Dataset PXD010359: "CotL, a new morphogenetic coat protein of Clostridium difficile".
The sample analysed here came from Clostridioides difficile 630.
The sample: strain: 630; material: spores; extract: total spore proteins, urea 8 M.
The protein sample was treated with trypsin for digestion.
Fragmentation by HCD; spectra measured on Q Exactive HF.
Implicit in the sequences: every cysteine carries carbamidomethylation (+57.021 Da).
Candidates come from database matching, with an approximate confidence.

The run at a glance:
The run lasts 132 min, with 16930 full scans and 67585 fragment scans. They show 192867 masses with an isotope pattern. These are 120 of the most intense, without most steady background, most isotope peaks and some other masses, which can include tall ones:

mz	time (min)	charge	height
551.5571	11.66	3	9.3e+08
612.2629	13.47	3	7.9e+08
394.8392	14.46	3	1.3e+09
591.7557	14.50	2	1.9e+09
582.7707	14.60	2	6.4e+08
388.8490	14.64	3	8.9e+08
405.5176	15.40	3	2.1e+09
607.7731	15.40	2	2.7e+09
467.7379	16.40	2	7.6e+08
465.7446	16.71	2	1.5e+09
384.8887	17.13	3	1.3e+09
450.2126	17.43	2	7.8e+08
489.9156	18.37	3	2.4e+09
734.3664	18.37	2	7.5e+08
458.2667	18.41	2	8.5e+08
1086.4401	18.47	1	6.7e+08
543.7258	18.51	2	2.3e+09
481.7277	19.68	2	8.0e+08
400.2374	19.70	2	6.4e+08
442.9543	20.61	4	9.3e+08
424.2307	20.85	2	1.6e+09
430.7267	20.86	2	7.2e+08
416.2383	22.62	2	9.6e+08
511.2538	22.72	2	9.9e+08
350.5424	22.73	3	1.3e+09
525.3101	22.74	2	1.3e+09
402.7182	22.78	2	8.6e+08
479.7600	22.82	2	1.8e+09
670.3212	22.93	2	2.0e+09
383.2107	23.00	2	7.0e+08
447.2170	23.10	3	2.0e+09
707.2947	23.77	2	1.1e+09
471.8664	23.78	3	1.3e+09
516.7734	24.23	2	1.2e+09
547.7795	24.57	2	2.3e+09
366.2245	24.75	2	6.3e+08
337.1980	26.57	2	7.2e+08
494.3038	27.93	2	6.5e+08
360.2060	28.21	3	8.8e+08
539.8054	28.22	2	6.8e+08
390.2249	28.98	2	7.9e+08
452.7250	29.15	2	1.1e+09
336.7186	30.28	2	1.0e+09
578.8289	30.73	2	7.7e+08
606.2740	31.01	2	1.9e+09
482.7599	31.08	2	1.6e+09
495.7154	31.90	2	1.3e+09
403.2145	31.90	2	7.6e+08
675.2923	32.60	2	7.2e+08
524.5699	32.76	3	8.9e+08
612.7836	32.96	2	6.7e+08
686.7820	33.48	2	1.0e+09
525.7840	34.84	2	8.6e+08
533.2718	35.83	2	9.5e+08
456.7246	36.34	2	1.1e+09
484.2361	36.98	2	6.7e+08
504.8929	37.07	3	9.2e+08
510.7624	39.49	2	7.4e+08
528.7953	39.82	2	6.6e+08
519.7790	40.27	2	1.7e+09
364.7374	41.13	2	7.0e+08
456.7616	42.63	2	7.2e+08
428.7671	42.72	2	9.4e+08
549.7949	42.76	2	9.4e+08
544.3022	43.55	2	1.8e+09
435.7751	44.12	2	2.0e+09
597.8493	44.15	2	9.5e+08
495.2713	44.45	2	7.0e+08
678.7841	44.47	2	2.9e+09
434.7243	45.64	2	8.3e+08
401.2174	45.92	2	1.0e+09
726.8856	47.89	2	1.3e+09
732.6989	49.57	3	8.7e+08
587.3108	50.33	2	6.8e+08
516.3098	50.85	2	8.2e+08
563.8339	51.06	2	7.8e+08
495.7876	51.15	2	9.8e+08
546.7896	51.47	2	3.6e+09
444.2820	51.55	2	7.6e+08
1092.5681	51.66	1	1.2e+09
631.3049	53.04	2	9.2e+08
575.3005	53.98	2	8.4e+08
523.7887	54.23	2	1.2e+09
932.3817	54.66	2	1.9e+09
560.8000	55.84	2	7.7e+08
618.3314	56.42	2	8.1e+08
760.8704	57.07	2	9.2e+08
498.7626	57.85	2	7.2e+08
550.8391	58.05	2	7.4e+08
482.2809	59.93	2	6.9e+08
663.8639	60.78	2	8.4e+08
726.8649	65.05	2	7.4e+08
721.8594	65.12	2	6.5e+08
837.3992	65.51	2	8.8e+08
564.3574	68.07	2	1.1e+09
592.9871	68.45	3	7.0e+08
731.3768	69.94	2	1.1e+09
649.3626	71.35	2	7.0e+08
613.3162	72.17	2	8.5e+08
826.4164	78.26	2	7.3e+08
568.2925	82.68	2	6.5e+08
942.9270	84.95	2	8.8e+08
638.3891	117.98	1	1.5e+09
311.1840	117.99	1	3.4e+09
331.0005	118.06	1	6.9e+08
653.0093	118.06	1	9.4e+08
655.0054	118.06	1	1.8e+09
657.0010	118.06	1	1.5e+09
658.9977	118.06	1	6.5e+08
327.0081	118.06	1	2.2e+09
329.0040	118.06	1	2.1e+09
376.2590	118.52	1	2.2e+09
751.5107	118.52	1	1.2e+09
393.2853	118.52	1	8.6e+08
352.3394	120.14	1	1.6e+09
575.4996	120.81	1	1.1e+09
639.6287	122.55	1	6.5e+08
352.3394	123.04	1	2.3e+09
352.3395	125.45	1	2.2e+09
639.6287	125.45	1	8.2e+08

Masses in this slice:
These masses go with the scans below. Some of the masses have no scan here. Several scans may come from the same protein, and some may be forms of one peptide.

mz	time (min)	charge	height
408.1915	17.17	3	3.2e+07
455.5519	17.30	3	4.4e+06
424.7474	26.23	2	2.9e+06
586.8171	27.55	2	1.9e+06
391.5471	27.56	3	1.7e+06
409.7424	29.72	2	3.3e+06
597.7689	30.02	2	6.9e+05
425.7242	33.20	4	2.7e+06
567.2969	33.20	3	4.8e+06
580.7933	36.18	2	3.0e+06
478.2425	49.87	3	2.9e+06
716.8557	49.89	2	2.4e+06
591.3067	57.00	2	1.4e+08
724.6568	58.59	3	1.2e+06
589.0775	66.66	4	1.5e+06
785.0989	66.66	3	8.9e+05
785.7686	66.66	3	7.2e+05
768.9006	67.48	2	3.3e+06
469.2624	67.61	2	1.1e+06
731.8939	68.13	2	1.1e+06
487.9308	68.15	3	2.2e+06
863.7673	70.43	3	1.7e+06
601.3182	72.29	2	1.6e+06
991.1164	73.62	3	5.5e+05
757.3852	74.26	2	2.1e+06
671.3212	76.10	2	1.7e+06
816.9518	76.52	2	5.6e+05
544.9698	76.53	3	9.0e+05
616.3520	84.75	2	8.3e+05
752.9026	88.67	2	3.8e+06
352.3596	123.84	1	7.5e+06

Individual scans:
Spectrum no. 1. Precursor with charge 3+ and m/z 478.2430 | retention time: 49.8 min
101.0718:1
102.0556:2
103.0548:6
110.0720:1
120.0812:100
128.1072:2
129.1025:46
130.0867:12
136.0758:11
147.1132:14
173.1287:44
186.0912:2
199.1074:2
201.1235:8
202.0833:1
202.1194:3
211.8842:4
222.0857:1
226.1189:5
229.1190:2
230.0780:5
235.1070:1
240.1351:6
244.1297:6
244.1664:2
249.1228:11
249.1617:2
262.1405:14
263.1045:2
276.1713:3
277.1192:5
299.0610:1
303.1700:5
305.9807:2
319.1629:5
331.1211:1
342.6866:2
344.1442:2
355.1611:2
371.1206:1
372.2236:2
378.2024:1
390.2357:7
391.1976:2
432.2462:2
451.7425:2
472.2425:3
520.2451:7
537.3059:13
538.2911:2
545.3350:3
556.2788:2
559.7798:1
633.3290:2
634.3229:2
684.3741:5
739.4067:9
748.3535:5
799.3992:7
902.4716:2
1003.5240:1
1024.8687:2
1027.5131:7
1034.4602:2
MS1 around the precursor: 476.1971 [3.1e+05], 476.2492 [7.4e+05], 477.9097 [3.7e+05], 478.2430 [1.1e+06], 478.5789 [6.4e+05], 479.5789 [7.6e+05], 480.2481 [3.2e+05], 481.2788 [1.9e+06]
Peak labels:
y1: 147.11
y2: 262.14
y3: 319.16
y4: 432.25
y5: 545.34
y7: 739.41
y8: 902.47
y8++: 451.74
y9: 1003.52
y10++: 559.78
b2: 201.12
y1-H2O: 129.10
y1-NH3: 130.09
y2-H2O: 244.13
a2: 173.13
precursor-H2O+++: 472.24
imm(H): 110.07
imm(Y): 136.08
Sequence: SINDTYGHLLGDK (probable, 90%)
Source protein: Diguanylate kinase signaling protein (CD630_07070, Q189Q1)
Likely co-fragmented peptide: FEKDIDFFKDK, charge 3, m/z 477.91; its peaks: b2 277.12, y3 390.24, b4 520.25, y4 537.31, b5 633.33, y5 684.37, b6 748.35, y6 799.40, y8 1027.51

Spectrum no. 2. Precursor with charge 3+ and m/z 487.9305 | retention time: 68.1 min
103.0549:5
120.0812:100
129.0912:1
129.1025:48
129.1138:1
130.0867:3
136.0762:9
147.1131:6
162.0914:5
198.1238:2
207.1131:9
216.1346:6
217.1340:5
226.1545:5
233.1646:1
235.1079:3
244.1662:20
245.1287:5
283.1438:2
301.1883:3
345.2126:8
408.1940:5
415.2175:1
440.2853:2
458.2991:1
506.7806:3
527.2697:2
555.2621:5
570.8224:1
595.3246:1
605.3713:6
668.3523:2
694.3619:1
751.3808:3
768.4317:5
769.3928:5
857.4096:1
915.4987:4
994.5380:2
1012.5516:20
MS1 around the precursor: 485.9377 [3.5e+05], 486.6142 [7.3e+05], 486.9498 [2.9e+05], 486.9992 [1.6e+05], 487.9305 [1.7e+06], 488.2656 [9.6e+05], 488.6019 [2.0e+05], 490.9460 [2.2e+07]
Peak labels:
y1: 147.11
y2: 244.17
y3: 345.21
y4: 458.30
y5: 605.37
y6: 768.43
y7: 915.50
y8: 1012.55
y8++: 506.78
y9++: 570.82
b2: 235.11
b6: 694.36
y1-H2O: 129.10
y1-NH3: 130.09
y2-H2O: 226.15
y4-H2O: 440.29
y8-H2O: 994.54
a2: 207.11
int(SK-H2O): 198.12
int(SK): 216.13
int(PF-CO): 217.13
int(PF): 245.13
int(PFY): 408.19
int(PFYF): 555.26
int(PFYFIT): 769.39
imm(F): 120.08
imm(Y): 136.08
Sequence: FSSKPFYFITPK (confident, 99%)
Source protein: Diguanylate kinase signaling protein (CD630_07070, Q189Q1)

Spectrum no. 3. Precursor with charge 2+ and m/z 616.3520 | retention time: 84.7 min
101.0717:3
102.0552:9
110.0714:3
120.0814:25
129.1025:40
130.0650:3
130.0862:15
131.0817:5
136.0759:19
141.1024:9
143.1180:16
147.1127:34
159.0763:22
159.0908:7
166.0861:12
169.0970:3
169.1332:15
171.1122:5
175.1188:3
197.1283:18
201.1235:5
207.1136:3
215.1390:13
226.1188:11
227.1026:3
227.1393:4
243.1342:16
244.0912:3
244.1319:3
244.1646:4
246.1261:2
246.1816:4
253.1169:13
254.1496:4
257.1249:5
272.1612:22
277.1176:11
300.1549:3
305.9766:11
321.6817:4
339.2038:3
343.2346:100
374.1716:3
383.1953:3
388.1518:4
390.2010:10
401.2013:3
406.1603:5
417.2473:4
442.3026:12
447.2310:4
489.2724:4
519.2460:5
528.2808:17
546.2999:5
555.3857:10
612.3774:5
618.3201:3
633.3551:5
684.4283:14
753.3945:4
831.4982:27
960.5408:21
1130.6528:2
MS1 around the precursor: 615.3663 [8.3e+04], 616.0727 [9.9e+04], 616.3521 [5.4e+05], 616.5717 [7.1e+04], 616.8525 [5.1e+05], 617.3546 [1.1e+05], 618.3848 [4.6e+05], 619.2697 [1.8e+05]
Peak labels:
y1: 147.11
y2: 246.18
y3: 343.23
y4: 442.30
y5: 555.39
y6: 684.43
y7: 831.50
y8: 960.54
y10: 1130.65
b2: 159.08
b3: 272.16
b4: 401.20
y1-H2O: 129.10
y1-NH3: 130.09
b3-H2O: 254.15
b4-H2O: 383.20
a2: 131.08
a3: 244.16
int(GL-CO): 143.12
int(VP-CO): 169.13
int(GL): 171.11
int(VP): 197.13
int(LE-CO): 215.14
int(LE): 243.13
int(EF): 277.12
int(GLE): 300.15
int(EFE-H2O): 388.15
int(LEF): 390.20
int(EFE): 406.16
int(FELV): 489.27
int(LEFE): 519.25
imm(E): 102.06
imm(F): 120.08
Sequence: TGLEFELVPVK (confident, 99%)
Source protein: Diguanylate kinase signaling protein (CD630_07070, Q189Q1)

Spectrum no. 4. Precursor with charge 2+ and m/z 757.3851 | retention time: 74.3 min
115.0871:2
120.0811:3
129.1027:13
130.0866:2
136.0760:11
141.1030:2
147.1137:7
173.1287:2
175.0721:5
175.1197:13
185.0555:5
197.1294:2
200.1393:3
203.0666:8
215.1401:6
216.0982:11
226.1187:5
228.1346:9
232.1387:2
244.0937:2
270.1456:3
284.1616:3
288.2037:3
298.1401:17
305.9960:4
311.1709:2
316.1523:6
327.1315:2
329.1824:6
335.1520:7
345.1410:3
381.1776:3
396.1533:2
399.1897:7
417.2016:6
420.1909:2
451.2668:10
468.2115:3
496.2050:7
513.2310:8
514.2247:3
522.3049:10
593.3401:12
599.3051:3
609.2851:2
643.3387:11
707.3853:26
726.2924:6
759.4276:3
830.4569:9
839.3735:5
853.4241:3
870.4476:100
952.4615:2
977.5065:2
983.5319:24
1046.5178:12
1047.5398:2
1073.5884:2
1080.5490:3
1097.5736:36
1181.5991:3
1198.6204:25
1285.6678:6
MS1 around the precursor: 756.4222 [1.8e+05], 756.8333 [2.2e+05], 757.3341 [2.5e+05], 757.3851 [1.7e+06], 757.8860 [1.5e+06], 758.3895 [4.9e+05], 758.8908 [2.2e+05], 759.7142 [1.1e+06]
Peak labels:
y1: 175.12
y2: 288.20
y3: 451.27
y4: 522.30
y5: 593.34
y6: 707.39
y7: 870.45
y8: 983.53
y9: 1097.57
y10: 1198.62
b2: 203.07
b3: 316.15
b4: 417.20
y7-NH3: 853.42
y9-NH3: 1080.55
y10-NH3: 1181.60
b2-H2O: 185.06
b3-H2O: 298.14
b4-H2O: 399.19
b5-H2O: 513.23
a2: 175.07
int(LT-H2O): 197.13
int(NI-CO): 200.14
int(LT): 215.14
int(TN): 216.10
int(NI): 228.13
int(LTN-H2O): 311.17
int(LTN): 329.18
int(YNAA): 420.19
imm(Y): 136.08
Sequence: DSLTNIYNAAYIR (confident, 99%)
Source protein: Diguanylate kinase signaling protein (CD630_07070, Q189Q1)

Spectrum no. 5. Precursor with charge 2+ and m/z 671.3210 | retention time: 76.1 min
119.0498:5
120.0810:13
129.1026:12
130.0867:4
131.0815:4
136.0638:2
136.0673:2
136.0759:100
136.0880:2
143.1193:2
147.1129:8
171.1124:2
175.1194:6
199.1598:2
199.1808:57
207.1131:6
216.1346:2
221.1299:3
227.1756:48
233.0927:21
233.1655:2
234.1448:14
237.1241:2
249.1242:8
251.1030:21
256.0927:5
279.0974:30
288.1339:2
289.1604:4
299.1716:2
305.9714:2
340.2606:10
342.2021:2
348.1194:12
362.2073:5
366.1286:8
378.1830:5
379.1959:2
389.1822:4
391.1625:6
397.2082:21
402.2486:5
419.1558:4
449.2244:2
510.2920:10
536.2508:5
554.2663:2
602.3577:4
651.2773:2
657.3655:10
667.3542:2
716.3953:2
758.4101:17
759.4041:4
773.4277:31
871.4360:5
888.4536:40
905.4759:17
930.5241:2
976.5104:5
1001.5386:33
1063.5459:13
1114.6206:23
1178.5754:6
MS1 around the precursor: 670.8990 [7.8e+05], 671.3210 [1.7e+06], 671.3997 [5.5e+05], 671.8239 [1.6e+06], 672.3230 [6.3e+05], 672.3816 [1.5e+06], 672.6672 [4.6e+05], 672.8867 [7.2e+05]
Peak labels:
y1: 147.11
y2: 234.14
y3: 397.21
y4: 510.29
y5: 657.37
y6: 758.41
y7: 905.48
y8: 976.51
y9: 1063.55
y10: 1178.58
b2: 279.10
b3: 366.13
y1-H2O: 129.10
y1-NH3: 130.09
y2-H2O: 216.13
y3-H2O: 379.20
y7-NH3: 888.45
b3-H2O: 348.12
b4-H2O: 419.16
a2: 251.10
int(FT-CO): 221.13
int(FT): 249.12
int(TFI): 362.21
imm(F): 120.08
imm(Y): 136.08
Sequence: YDSAFTFIYSK (confident, 99%)
Source protein: tRNA-2-methylthio-N(6)-dimethylallyladenosine synthase (miaB, Q187U6)

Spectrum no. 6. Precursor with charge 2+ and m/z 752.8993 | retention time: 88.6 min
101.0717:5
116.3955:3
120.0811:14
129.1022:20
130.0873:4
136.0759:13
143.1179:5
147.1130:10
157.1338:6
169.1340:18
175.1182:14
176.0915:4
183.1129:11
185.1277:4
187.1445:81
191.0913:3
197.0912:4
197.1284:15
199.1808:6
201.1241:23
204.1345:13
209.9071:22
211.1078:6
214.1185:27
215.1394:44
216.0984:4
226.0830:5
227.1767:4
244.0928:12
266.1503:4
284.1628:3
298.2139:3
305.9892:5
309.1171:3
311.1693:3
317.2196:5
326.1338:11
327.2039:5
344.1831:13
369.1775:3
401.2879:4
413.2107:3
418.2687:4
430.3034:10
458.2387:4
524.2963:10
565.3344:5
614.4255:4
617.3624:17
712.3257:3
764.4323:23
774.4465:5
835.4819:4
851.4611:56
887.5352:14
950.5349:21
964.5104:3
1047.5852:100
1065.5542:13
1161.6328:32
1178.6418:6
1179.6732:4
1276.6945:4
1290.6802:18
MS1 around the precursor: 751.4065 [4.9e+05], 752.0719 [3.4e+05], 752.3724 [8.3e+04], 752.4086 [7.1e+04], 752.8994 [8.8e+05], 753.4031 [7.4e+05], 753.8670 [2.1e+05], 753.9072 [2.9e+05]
Peak labels:
y1: 175.12
y3: 401.29
y5: 617.36
y6: 764.43
y7: 851.46
y8: 950.53
y9: 1047.59
y9++: 524.30
y10: 1161.63
y11: 1290.68
b2: 215.14
b3: 344.18
b2-H2O: 197.13
a2: 187.14
int(LL-CO): 199.18
int(EN-CO): 216.10
int(EN-H2O): 226.08
int(LL): 227.18
int(EN): 244.09
int(PVS-H2O): 266.15
int(PVS): 284.16
int(NPV): 311.17
imm(F): 120.08
Sequence: TLENPVSFSELLR (probable, 90%)
Source protein: tRNA-2-methylthio-N(6)-dimethylallyladenosine synthase (miaB, Q187U6)

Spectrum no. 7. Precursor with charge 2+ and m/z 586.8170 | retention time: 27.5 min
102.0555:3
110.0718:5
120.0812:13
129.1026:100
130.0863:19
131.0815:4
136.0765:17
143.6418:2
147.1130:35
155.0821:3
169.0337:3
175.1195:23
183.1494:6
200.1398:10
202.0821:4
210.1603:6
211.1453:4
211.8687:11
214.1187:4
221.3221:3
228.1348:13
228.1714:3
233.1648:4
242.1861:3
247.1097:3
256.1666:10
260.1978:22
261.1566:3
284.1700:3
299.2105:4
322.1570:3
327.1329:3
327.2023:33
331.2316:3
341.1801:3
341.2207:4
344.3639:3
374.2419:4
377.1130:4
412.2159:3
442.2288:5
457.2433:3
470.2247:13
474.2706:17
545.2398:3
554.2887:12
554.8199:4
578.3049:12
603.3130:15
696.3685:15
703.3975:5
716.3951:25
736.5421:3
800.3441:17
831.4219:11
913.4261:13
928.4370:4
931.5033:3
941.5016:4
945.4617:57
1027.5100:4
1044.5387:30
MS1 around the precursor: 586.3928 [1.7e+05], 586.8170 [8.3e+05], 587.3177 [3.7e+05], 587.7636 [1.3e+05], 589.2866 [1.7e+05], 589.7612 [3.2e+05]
Peak labels:
y1: 175.12
y4: 474.27
y5: 603.31
y6: 716.40
y7: 831.42
y8: 945.46
y9: 1044.54
b2: 228.17
b4: 457.24
y8-NH3: 928.44
y9-NH3: 1027.51
b2-H2O: 210.16
b2-NH3: 211.15
b6-H2O++: 341.18
precursor-NH3++: 578.30
int(VNDI): 442.23
imm(E): 102.06
Sequence: KVNDIEGIER (confident, 99%)
Source protein: tRNA-2-methylthio-N(6)-dimethylallyladenosine synthase (miaB, Q187U6)

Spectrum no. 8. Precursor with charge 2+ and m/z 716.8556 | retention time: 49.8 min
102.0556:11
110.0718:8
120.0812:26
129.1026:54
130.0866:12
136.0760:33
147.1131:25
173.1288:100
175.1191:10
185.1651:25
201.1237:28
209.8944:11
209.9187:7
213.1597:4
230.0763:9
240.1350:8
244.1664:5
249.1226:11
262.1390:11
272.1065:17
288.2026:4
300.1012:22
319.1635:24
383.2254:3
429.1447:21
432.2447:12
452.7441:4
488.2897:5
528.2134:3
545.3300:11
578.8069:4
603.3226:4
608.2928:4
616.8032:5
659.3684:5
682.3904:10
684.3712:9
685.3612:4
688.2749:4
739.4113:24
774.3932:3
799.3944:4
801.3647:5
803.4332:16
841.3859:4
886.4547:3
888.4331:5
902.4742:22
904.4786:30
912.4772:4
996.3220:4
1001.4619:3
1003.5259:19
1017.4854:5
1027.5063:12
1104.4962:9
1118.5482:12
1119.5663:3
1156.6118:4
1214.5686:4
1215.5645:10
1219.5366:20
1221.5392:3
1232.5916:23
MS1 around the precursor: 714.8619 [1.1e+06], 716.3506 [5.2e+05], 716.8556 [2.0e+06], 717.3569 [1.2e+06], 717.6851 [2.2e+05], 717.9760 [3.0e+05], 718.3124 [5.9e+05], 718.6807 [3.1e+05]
The same neutral mass as scan 1, in a different charge state and at about the same time. The peaks in common include that scan's y1, y2, y3, y4, y5, y7, y8 and y9.
Peak labels:
y1: 147.11
y2: 262.14
y3: 319.16
y4: 432.24
y5: 545.33
y6: 682.39
y7: 739.41
y8: 902.47
y9: 1003.53
y10: 1118.55
y11: 1232.59
y11++: 616.80
b2: 201.12
b9: 1001.46
y1-H2O: 129.10
y1-NH3: 130.09
y11-NH3: 1215.56
y11-NH3++: 608.29
a2: 173.13
int(ND): 230.08
imm(H): 110.07
imm(Y): 136.08
Sequence: SINDTYGHLLGDK (confident, 99%)
Source protein: Diguanylate kinase signaling protein (CD630_07070, Q189Q1)

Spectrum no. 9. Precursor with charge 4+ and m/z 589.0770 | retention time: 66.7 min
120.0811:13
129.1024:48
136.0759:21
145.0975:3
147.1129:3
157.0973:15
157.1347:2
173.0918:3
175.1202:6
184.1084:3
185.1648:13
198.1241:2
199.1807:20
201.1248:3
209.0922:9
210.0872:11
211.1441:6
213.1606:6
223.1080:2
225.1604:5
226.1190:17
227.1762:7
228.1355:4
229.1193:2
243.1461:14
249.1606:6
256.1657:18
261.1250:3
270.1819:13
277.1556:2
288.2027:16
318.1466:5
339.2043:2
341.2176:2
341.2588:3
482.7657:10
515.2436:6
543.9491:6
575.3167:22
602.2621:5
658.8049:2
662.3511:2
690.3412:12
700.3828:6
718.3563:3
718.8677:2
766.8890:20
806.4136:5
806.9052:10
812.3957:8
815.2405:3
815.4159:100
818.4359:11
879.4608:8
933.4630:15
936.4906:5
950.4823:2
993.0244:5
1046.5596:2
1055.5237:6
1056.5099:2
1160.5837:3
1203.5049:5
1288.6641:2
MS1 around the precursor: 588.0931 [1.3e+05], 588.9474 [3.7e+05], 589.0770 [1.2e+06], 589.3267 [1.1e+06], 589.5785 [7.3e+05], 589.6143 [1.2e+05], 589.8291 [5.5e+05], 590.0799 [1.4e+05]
Peak labels:
y1: 175.12
y2: 288.20
y5: 575.32
y6: 690.34
y7: 818.44
y8: 933.46
y9: 1046.56
y10: 1160.58
y11: 1288.66
y12++: 718.36
y13++: 766.89
y14++: 815.42
y14+++: 543.95
y15++: 879.46
y16++: 936.49
y17++: 993.02
y17+++: 662.35
b2: 157.10
b3: 256.17
y4-NH3++: 229.12
y14-H2O++: 806.41
y14-NH3++: 806.91
a2: 129.10
int(VL-CO): 185.16
int(LL-CO): 199.18
int(VL): 213.16
int(LL): 227.18
int(LN): 228.14
int(NK): 243.15
int(GVL): 270.18
int(LLN): 341.22
imm(F): 120.08
Sequence: VGVLLNKPPFQNIDKDTGELR (confident, 99%)
Source protein: Diguanylate kinase signaling protein (CD630_07070, Q189Q1)

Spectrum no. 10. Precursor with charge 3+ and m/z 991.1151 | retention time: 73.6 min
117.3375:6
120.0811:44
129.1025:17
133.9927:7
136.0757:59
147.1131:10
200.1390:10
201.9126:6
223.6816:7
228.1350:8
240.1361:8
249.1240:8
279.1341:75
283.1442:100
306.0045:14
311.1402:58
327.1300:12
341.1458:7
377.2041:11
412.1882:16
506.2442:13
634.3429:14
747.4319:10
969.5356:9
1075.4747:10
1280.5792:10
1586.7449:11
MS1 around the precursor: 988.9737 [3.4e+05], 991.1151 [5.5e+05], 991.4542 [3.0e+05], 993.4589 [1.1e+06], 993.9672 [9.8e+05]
Peak labels:
y1: 147.11
y3: 377.20
y4: 506.24
y5: 634.34
y6: 747.43
y21++: 1280.58
b2: 311.14
b3: 412.19
y1-H2O: 129.10
a2: 283.14
int(FT): 249.12
int(PEN): 341.15
imm(F): 120.08
imm(Y): 136.08
Sequence: YFTPENNQMFLSDEETDYIKETEK (probable, 85%)

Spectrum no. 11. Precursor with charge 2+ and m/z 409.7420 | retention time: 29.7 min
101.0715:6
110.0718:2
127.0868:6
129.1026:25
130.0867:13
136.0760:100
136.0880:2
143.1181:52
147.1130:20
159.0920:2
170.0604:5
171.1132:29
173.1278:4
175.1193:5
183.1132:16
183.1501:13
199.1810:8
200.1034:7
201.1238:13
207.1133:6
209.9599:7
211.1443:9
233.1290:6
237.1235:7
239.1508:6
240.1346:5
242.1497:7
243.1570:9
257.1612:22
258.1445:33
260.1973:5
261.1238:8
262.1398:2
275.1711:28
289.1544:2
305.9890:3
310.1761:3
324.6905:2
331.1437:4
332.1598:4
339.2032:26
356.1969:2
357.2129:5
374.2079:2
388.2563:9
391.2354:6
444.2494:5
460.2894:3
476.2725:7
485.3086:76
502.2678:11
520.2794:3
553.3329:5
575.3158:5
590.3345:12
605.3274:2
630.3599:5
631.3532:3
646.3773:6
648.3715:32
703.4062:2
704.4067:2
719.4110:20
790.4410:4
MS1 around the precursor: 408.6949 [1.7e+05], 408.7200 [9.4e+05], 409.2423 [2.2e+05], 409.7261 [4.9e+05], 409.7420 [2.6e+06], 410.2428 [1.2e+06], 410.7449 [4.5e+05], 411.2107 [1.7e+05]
Peak labels:
y1: 147.11
y2: 275.17
y3: 388.26
y4: 485.31
y4++: 243.16
y5: 648.37
y5++: 324.69
y6: 719.41
b2: 171.11
y1-H2O: 129.10
y1-NH3: 130.09
y2-H2O: 257.16
y2-NH3: 258.14
a2: 143.12
int(PI-CO): 183.15
int(PI): 211.14
int(YP-CO): 233.13
int(IQ): 242.15
int(YP): 261.12
int(AYP): 332.16
int(PIQ): 339.20
int(YPI): 374.21
int(YPIQ): 502.27
imm(Q): 101.07
imm(Y): 136.08
Sequence: VAYPIQK (confident, 99%)
Source protein: Diguanylate kinase signaling protein (CD630_07070, Q189Q1)

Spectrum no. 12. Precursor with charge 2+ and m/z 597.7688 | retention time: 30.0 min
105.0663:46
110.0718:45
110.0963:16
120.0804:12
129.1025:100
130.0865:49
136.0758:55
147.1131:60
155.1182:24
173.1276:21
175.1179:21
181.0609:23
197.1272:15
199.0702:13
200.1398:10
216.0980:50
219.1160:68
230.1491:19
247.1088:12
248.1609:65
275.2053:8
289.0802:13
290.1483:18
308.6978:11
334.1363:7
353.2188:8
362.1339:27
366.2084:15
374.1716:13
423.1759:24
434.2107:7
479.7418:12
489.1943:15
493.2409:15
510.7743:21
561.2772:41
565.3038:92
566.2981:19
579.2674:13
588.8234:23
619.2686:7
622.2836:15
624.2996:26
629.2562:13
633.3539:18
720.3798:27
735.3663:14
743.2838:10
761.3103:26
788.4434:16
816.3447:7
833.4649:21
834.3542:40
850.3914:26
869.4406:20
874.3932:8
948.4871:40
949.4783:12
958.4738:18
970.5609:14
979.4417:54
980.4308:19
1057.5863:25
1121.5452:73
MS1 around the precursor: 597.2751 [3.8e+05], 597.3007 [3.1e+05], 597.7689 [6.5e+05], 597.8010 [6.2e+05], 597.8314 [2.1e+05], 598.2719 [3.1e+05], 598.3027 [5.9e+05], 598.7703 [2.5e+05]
Peak labels:
y1: 147.11
y2: 248.16
y4: 493.24
y5: 622.28
y6: 735.37
y7: 850.39
y8: 979.44
b2: 216.10
b7: 816.34
y1-H2O: 129.10
y1-NH3: 130.09
y2-H2O: 230.15
b2-NH3: 199.07
Sequence: SQEDLENMTK (confident, 99%)
Source protein: Diguanylate kinase signaling protein (CD630_07070, Q189Q1)

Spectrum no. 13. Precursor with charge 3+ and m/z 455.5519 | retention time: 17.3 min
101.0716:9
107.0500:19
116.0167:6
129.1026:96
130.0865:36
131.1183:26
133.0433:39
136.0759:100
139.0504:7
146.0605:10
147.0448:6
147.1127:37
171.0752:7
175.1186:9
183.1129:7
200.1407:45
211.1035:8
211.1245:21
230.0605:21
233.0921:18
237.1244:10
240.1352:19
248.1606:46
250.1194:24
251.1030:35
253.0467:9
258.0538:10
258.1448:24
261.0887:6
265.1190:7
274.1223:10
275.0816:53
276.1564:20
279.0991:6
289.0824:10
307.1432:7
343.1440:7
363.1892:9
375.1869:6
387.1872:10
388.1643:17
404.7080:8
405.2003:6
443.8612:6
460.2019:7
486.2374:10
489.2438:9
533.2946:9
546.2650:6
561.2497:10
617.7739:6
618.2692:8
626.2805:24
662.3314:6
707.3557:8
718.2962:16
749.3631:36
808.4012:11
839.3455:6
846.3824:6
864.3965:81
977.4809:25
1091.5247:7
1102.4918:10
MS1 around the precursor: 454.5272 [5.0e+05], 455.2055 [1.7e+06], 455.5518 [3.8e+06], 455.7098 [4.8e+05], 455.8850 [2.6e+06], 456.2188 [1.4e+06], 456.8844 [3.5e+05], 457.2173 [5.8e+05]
Peak labels:
y1: 147.11
y2: 276.16
y3: 405.20
y4: 533.29
y5: 662.33
y6: 749.36
y6++: 375.19
y7: 864.40
y8: 977.48
y8++: 489.24
y9: 1091.52
y9++: 546.27
y10++: 626.28
b2: 274.12
b3: 388.16
y1-H2O: 129.10
y1-NH3: 130.09
y2-H2O: 258.14
y3-H2O: 387.19
y7-H2O: 846.38
y10-NH3++: 617.77
int(DSEK): 460.20
imm(C(cam)): 133.04
Sequence: ICNIDSEKEEK (confident, 99%)
Source protein: Diguanylate kinase signaling protein (CD630_07070, Q189Q1)

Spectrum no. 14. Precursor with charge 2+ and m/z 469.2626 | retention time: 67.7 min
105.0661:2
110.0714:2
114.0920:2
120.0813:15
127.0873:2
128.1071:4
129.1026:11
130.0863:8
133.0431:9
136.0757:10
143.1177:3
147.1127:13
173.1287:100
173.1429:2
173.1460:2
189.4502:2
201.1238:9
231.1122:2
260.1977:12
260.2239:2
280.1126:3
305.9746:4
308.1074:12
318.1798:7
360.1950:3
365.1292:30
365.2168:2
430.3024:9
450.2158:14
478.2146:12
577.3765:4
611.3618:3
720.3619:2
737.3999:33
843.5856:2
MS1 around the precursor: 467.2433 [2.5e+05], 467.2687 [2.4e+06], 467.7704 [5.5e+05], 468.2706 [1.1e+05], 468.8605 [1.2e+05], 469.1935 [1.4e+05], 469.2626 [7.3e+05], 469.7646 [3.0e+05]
Peak labels:
y1: 147.11
y2: 260.20
y4: 430.30
y5: 577.38
y6: 737.40
b2: 201.12
y1-H2O: 129.10
y1-NH3: 130.09
a2: 173.13
int(CF-CO): 280.11
int(CF): 308.11
int(FGI): 318.18
int(CFG): 365.13
int(ICFG): 478.21
imm(F): 120.08
imm(C(cam)): 133.04
Sequence: SICFGIIK (probable, 90%)
Source protein: Diguanylate kinase signaling protein (CD630_07070, Q189Q1)

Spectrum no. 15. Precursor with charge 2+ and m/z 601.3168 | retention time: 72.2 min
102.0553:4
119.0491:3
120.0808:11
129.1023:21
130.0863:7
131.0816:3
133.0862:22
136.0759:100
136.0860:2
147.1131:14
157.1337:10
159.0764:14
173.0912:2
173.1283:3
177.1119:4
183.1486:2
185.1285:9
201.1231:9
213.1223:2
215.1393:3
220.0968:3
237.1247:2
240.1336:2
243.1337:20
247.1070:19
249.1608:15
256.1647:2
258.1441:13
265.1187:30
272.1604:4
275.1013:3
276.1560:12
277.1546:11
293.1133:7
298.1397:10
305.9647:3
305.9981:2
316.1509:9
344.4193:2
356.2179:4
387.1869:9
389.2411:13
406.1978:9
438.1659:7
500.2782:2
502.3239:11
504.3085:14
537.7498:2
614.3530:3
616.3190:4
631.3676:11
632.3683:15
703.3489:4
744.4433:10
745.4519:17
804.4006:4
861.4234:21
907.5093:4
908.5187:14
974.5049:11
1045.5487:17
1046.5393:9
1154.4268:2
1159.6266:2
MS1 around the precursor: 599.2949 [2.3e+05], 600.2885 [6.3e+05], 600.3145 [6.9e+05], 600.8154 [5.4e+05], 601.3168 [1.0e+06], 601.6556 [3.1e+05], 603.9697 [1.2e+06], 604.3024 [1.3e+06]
Peak labels:
y1: 147.11
y2: 276.16
y3: 389.24
y4: 502.32
y5: 631.37
y7: 907.51
b2: 293.11
y1-H2O: 129.10
y1-NH3: 130.09
y2-H2O: 258.14
b2-H2O: 275.10
b3-H2O: 438.17
a1: 102.06
a2: 265.12
int(LEI): 356.22
int(YLE): 406.20
imm(Y): 136.08
y5 iso1: 632.37
y7 iso1: 908.52
Sequence: EYYLEIIEK isolated at M+2 (confident, 99%)
Source protein: tRNA-2-methylthio-N(6)-dimethylallyladenosine synthase (miaB, Q187U6)

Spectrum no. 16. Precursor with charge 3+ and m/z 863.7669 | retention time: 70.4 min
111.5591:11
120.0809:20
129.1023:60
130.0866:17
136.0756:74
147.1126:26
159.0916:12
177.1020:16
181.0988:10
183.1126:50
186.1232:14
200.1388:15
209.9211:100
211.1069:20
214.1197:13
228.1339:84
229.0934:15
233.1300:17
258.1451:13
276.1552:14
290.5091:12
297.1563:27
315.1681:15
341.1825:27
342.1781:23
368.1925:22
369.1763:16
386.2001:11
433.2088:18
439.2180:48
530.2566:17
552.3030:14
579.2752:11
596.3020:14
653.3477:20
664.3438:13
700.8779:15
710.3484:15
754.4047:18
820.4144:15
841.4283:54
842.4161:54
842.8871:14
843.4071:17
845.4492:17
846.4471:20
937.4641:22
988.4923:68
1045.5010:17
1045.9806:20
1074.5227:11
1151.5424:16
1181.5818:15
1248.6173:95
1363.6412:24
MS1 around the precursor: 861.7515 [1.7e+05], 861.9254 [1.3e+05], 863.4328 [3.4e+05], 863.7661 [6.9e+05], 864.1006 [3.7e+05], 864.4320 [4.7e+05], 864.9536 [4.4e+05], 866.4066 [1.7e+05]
Peak labels:
y1: 147.11
y2: 276.16
y3: 439.22
y4: 552.30
y5: 653.35
y6: 754.40
y7: 841.43
y8: 988.49
y9: 1151.54
y10: 1248.62
y11: 1363.64
y17++: 1045.50
b2: 228.13
b3: 315.17
b4: 386.20
y1-H2O: 129.10
y1-NH3: 130.09
y2-H2O: 258.15
b2-NH3: 211.11
b3-H2O: 297.16
b4-H2O: 368.19
b4-NH3: 369.18
b6-NH3: 596.30
b7-NH3: 710.35
a2: 200.14
int(NN): 229.09
int(KDP): 341.18
int(INN): 342.18
imm(F): 120.08
imm(Y): 136.08
Sequence: LNSAINNIEQKDPYFSTTLYEK isolated at M+1 (probable, 95%)
Source protein: Diguanylate kinase signaling protein (CD630_07070, Q189Q1)

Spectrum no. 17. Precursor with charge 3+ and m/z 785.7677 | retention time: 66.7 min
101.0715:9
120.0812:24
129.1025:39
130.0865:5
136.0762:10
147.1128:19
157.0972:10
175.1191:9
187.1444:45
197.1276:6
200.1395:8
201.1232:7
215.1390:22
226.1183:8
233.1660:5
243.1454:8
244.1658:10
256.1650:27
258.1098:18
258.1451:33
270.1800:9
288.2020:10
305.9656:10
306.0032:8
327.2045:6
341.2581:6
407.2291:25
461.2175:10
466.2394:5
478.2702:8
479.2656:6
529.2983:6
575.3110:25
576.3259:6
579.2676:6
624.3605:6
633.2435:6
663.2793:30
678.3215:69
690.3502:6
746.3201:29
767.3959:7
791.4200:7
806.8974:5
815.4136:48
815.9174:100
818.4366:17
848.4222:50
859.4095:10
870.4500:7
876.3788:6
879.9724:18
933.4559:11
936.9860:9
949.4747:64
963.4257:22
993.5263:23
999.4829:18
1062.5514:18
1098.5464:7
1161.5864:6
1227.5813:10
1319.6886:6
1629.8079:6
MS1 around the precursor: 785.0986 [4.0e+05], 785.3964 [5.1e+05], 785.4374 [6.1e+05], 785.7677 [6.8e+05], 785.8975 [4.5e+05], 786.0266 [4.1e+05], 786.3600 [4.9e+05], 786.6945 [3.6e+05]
Peak labels:
y1: 175.12
y2: 288.20
y5: 575.31
y6: 690.35
y7: 818.44
y8: 933.46
y14: 1629.81
y14++: 815.41
y16++: 936.99
y17++: 993.53
b2: 157.10
b3: 256.17
y14-NH3++: 806.90
y15-H2O++: 870.45
a2: 129.10
int(GVL): 270.18
imm(Q): 101.07
imm(F): 120.08
y14++ iso1: 815.92
Sequence: VGVLLN[Deamidated]KPPFQNIDKDTGELR isolated at M+1 (possible, 60%) / VGVLLNKPPFQNIDKDTGELR isolated at M+2 (unlikely, 20%) / VGVLLNKPPFQN[Deamidated]IDKDTGELR isolated at M+1 (unlikely, 5%)
Source protein: Diguanylate kinase signaling protein (CD630_07070, Q189Q1)

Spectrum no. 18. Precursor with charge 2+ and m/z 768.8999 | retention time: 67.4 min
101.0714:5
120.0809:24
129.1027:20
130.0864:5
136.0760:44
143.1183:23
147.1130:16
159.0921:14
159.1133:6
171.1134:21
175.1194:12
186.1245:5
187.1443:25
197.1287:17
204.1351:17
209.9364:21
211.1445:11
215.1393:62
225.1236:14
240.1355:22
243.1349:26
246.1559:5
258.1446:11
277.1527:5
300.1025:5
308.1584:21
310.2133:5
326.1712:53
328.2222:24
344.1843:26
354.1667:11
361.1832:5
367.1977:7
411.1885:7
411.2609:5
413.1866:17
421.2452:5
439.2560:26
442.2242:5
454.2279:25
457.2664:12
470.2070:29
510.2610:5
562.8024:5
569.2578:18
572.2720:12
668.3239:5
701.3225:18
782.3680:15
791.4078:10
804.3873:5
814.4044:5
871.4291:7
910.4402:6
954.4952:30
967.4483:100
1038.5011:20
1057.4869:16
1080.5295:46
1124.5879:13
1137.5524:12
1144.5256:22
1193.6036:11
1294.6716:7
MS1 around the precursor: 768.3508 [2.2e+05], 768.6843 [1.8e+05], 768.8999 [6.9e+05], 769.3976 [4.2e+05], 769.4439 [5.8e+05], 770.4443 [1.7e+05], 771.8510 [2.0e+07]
Peak labels:
y1: 147.11
y2: 204.14
y3: 367.20
y4: 454.23
y5: 569.26
y6: 668.32
y7: 782.37
y8: 910.44
y9: 967.45
y10: 1080.53
y11: 1193.60
y12: 1294.67
b2: 243.13
b3: 344.18
b4: 457.27
y1-H2O: 129.10
y1-NH3: 130.09
y2-H2O: 186.12
b2-H2O: 225.12
b3-H2O: 326.17
b4-H2O: 439.26
a2: 215.14
int(LG-CO): 143.12
int(LG): 171.11
int(ITL-H2O): 310.21
int(ITL): 328.22
imm(Q): 101.07
imm(Y): 136.08
Sequence: EITLLGQNVDSYGK (confident, 99%)
Source protein: tRNA-2-methylthio-N(6)-dimethylallyladenosine synthase (miaB, Q187U6)

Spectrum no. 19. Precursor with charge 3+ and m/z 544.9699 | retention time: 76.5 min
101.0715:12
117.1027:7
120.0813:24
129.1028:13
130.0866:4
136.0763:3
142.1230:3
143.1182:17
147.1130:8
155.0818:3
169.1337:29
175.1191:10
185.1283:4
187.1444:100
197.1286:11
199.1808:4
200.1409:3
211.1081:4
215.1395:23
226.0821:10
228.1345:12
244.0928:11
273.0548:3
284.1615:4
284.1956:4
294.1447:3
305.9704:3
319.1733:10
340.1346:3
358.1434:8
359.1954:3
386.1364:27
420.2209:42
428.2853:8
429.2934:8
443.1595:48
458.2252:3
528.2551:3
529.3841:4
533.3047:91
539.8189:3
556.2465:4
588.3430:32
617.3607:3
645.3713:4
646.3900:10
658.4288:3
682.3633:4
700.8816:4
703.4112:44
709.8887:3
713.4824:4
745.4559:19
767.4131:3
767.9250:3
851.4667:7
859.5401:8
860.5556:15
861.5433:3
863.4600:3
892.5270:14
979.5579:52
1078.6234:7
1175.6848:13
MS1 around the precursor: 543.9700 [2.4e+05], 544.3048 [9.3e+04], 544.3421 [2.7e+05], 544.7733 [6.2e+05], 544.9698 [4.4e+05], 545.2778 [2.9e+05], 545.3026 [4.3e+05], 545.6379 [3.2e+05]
Against scan 6, the neutral mass is about 128.10 Da heavier. Shared peaks include that scan's b2. Moved by the same mass: scan 6's y3 to 529.38 (y4 here), y5 to 745.46 (y6 here), y6 to 892.53 (y7 here), y7 to 979.56 (y8 here), y8 to 1078.62 (y9 here).
Peak labels:
y1: 147.11
y4: 529.38
y5: 658.43
y6: 745.46
y7: 892.53
y8: 979.56
y9: 1078.62
y9++: 539.82
y10: 1175.68
y10++: 588.34
y11++: 645.37
y12++: 709.89
b2: 215.14
b4: 458.23
y1-H2O: 129.10
y1-NH3: 130.09
y3-NH3++: 200.14
y12-H2O++: 700.88
b2-H2O: 197.13
a2: 187.14
int(PVS): 284.16
imm(F): 120.08
Sequence: TLENPVSFSELLRK (confident, 99%)
Source protein: tRNA-2-methylthio-N(6)-dimethylallyladenosine synthase (miaB, Q187U6)

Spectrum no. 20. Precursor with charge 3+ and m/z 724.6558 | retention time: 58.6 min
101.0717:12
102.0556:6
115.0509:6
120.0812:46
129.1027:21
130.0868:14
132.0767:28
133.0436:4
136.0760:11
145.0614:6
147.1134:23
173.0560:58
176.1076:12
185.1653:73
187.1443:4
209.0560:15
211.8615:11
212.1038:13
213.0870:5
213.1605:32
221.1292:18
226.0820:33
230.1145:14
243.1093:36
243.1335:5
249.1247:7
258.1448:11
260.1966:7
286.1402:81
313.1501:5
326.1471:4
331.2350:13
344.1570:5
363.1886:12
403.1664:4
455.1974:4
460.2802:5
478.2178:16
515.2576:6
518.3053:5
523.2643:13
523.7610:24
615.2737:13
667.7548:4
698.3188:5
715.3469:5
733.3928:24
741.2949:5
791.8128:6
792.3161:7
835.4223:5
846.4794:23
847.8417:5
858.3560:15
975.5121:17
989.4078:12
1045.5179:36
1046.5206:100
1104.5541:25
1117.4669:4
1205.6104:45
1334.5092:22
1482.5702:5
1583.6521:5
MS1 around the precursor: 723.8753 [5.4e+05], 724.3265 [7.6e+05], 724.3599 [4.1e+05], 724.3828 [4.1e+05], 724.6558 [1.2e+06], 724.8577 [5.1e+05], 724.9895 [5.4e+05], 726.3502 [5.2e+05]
Peak labels:
y1: 147.11
y3: 363.19
y4: 478.22
y5: 615.27
y7: 858.36
y8: 989.41
y9: 1117.47
y11: 1334.51
y11++: 667.75
y12++: 741.29
y13++: 791.81
b2: 213.16
y1-H2O: 129.10
y1-NH3: 130.09
y2-H2O: 258.14
a2: 185.17
imm(Q): 101.07
imm(E): 102.06
imm(F): 120.08
imm(C(cam)): 133.04
y13++ iso1: 792.32
Sequence: LVFTQTFGCQMNEHDSEK isolated at M+1 (confident, 98%)
Source protein: tRNA-2-methylthio-N(6)-dimethylallyladenosine synthase (miaB, Q187U6)

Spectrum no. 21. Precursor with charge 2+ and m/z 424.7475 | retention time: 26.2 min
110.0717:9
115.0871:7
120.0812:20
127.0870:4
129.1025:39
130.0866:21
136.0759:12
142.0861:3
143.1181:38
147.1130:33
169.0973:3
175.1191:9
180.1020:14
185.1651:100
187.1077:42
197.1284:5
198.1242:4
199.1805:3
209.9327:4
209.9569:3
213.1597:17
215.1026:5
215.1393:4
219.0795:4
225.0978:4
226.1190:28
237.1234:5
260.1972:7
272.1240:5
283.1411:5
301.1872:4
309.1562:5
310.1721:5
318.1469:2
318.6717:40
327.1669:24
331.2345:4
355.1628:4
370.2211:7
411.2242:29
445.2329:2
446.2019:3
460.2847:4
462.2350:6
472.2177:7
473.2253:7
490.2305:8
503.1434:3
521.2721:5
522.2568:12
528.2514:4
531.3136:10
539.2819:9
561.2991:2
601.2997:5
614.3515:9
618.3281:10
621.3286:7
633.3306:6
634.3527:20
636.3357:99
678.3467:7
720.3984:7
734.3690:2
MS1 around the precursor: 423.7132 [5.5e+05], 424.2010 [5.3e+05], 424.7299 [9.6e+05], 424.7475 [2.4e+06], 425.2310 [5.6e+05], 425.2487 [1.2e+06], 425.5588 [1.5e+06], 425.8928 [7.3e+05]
Peak labels:
y1: 147.11
y3: 411.22
y4: 539.28
y5: 636.34
y5++: 318.67
b2: 213.16
y1-H2O: 129.10
y1-NH3: 130.09
y4-H2O: 521.27
y4-NH3: 522.26
y5-H2O: 618.33
a2: 185.17
int(VP): 197.13
int(PQ-CO): 198.12
int(PQ): 226.12
int(PQT-H2O): 309.16
int(PQT): 327.17
int(PQTY): 490.23
imm(Y): 136.08
Sequence: LVPQTYK (confident, 99%)
Source protein: Diguanylate kinase signaling protein (CD630_07070, Q189Q1)

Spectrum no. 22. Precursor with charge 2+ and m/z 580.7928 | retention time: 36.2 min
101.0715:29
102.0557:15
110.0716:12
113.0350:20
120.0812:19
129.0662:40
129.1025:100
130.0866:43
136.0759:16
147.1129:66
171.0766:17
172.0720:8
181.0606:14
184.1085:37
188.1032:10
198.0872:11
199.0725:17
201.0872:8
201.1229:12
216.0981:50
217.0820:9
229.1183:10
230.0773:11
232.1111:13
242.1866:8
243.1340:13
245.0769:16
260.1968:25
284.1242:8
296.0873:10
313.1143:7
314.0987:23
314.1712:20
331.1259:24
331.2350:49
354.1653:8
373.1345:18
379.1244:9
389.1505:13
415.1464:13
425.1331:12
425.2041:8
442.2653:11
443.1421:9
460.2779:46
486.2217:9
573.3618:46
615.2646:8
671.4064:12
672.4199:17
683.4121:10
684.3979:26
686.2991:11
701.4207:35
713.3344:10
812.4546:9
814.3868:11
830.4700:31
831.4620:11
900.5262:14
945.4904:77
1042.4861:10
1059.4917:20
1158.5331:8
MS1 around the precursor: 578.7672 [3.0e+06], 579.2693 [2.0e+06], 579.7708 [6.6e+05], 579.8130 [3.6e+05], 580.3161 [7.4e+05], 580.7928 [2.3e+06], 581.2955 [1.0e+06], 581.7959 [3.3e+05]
Peak labels:
y1: 147.11
y2: 260.20
y3: 331.24
y4: 460.28
y5: 573.36
y6: 701.42
y7: 830.47
y8: 945.49
b2: 216.10
b3: 331.13
y1-H2O: 129.10
y1-NH3: 130.09
y2-H2O: 242.19
y4-H2O: 442.27
y6-H2O: 683.41
y6-NH3: 684.40
y7-H2O: 812.45
b2-H2O: 198.09
b2-NH3: 199.07
b3-H2O: 313.11
b3-NH3: 314.10
b4-NH3: 443.14
a2: 188.10
int(EA): 201.09
int(DE-CO): 217.08
int(ND): 230.08
int(LE): 243.13
int(DE): 245.08
int(LEA): 314.17
int(DEQ): 373.13
int(DEQL): 486.22
imm(Q): 101.07
imm(E): 102.06
Sequence: TNDEQLEALK (confident, 99%)
Source protein: Diguanylate kinase signaling protein (CD630_07070, Q189Q1)

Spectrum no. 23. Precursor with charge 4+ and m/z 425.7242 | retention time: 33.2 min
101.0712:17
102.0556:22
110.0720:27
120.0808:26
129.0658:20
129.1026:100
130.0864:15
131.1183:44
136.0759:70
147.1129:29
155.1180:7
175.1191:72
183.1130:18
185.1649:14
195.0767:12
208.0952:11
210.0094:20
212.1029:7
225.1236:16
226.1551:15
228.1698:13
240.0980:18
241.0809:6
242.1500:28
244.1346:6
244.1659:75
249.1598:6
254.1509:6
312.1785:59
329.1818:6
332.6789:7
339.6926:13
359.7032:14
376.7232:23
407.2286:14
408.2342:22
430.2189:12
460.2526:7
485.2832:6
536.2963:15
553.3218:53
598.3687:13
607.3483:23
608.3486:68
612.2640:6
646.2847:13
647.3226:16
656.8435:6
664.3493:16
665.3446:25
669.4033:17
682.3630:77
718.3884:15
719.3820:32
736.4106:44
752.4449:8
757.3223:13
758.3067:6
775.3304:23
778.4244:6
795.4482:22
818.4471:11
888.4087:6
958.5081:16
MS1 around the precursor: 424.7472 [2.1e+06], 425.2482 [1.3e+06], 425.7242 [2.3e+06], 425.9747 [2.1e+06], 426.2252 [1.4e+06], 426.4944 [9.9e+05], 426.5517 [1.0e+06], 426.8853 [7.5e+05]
Peak labels:
y1: 175.12
y2: 312.18
y4: 553.32
y5: 682.36
y6: 795.45
y7: 958.51
y10++: 665.34
b2: 242.15
y3-NH3: 408.23
y4-NH3: 536.30
y5-H2O: 664.35
y5-H2O++: 332.68
y6-NH3: 778.42
b2-NH3: 225.12
b7-NH3: 888.41
imm(Q): 101.07
imm(E): 102.06
imm(H): 110.07
imm(Y): 136.08
Sequence: IQEQDKYIEQIHR (confident, 99%)
Source protein: tRNA-2-methylthio-N(6)-dimethylallyladenosine synthase (miaB, Q187U6)

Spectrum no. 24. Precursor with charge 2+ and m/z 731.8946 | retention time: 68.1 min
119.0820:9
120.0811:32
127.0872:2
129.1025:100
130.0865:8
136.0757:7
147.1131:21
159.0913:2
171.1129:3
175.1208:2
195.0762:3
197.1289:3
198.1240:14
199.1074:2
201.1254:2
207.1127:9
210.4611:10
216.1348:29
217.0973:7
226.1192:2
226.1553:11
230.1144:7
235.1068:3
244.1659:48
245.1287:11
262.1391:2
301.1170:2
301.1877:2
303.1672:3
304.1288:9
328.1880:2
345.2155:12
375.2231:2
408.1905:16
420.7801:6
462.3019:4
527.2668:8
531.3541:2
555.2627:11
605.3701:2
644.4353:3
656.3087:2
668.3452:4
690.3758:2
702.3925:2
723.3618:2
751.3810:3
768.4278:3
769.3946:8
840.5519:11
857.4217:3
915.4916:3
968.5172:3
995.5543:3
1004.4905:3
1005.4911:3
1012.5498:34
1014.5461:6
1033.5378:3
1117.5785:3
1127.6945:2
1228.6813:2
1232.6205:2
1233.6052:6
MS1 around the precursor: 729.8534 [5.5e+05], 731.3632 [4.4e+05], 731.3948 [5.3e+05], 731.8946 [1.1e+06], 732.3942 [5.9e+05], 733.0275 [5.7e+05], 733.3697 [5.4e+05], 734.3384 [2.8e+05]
Peak labels:
y1: 147.11
y2: 244.17
y3: 345.22
y5: 605.37
y6: 768.43
y7: 915.49
y8: 1012.55
b2: 235.11
b7: 857.42
b8: 1004.49
b9: 1117.58
y1-H2O: 129.10
y1-NH3: 130.09
y2-H2O: 226.16
y3-NH3: 328.19
b2-H2O: 217.10
b3-H2O: 304.13
a2: 207.11
int(SSK): 303.17
int(PFY): 408.19
int(PFYF): 555.26
int(PFYFI): 668.35
int(PFYFIT): 769.39
imm(F): 120.08
imm(Y): 136.08
b8 iso1: 1005.49
Sequence: FSSKPFYFITPK isolated at M+1 (confident, 99%)
Source protein: Diguanylate kinase signaling protein (CD630_07070, Q189Q1)

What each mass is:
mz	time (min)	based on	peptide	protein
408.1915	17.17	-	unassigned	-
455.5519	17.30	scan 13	ICNIDSEKEEK	Diguanylate kinase signaling protein (Q189Q1)
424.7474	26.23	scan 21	LVPQTYK	Diguanylate kinase signaling protein (Q189Q1)
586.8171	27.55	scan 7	KVNDIEGIER	miaB
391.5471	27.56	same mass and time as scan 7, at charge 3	KVNDIEGIER	miaB
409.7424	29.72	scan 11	VAYPIQK	Diguanylate kinase signaling protein (Q189Q1)
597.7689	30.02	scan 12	SQEDLENMTK	Diguanylate kinase signaling protein (Q189Q1)
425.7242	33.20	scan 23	IQEQDKYIEQIHR	miaB
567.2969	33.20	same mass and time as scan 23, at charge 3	IQEQDKYIEQIHR	miaB
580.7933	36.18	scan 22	TNDEQLEALK	Diguanylate kinase signaling protein (Q189Q1)
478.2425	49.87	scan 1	SINDTYGHLLGDK	Diguanylate kinase signaling protein (Q189Q1)
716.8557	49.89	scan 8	SINDTYGHLLGDK	Diguanylate kinase signaling protein (Q189Q1)
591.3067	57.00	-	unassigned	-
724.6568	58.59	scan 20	LVFTQTFGCQMNEHDSEK isolated at M+1	miaB
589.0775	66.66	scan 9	VGVLLNKPPFQNIDKDTGELR	Diguanylate kinase signaling protein (Q189Q1)
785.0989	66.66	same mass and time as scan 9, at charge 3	VGVLLNKPPFQNIDKDTGELR	Diguanylate kinase signaling protein (Q189Q1)
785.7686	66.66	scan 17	VGVLLN[Deamidated]KPPFQNIDKDTGELR isolated at M+1 (uncertain)	Diguanylate kinase signaling protein (Q189Q1)
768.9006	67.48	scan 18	EITLLGQNVDSYGK	miaB
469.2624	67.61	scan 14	SICFGIIK	Diguanylate kinase signaling protein (Q189Q1)
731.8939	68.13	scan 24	FSSKPFYFITPK isolated at M+1	Diguanylate kinase signaling protein (Q189Q1)
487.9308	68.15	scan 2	FSSKPFYFITPK	Diguanylate kinase signaling protein (Q189Q1)
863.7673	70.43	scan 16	LNSAINNIEQKDPYFSTTLYEK isolated at M+1	Diguanylate kinase signaling protein (Q189Q1)
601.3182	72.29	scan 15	EYYLEIIEK isolated at M+2	miaB
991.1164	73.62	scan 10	YFTPENNQMFLSDEETDYIKETEK	-
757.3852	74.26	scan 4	DSLTNIYNAAYIR	Diguanylate kinase signaling protein (Q189Q1)
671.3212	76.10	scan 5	YDSAFTFIYSK	miaB
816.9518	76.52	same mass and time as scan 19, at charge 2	TLENPVSFSELLRK	miaB
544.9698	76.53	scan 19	TLENPVSFSELLRK	miaB
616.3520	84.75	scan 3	TGLEFELVPVK	Diguanylate kinase signaling protein (Q189Q1)
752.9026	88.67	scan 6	TLENPVSFSELLR	miaB
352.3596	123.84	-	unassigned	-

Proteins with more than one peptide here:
- Scans 1, 2, 3, 4, 8, 9, 11, 12, 13, 14, 16, 17, 21, 22 and 24: 12 peptides of Diguanylate kinase signaling protein (CD630_07070, Q189Q1). These scans cover residues 38-44, 183-192, 216-227, 236-257, 284-304, 318-338, 447-453, 456-463, 658-668, 678-690 and 718-730 of its 832 residues.
- Scans 5, 6, 7, 15, 18, 19, 20 and 23: 8 peptides of tRNA-2-methylthio-N(6)-dimethylallyladenosine synthase (miaB, Q187U6). These scans cover residues 14-26, 40-57, 232-268, 319-327 and 365-375 of its 478 residues.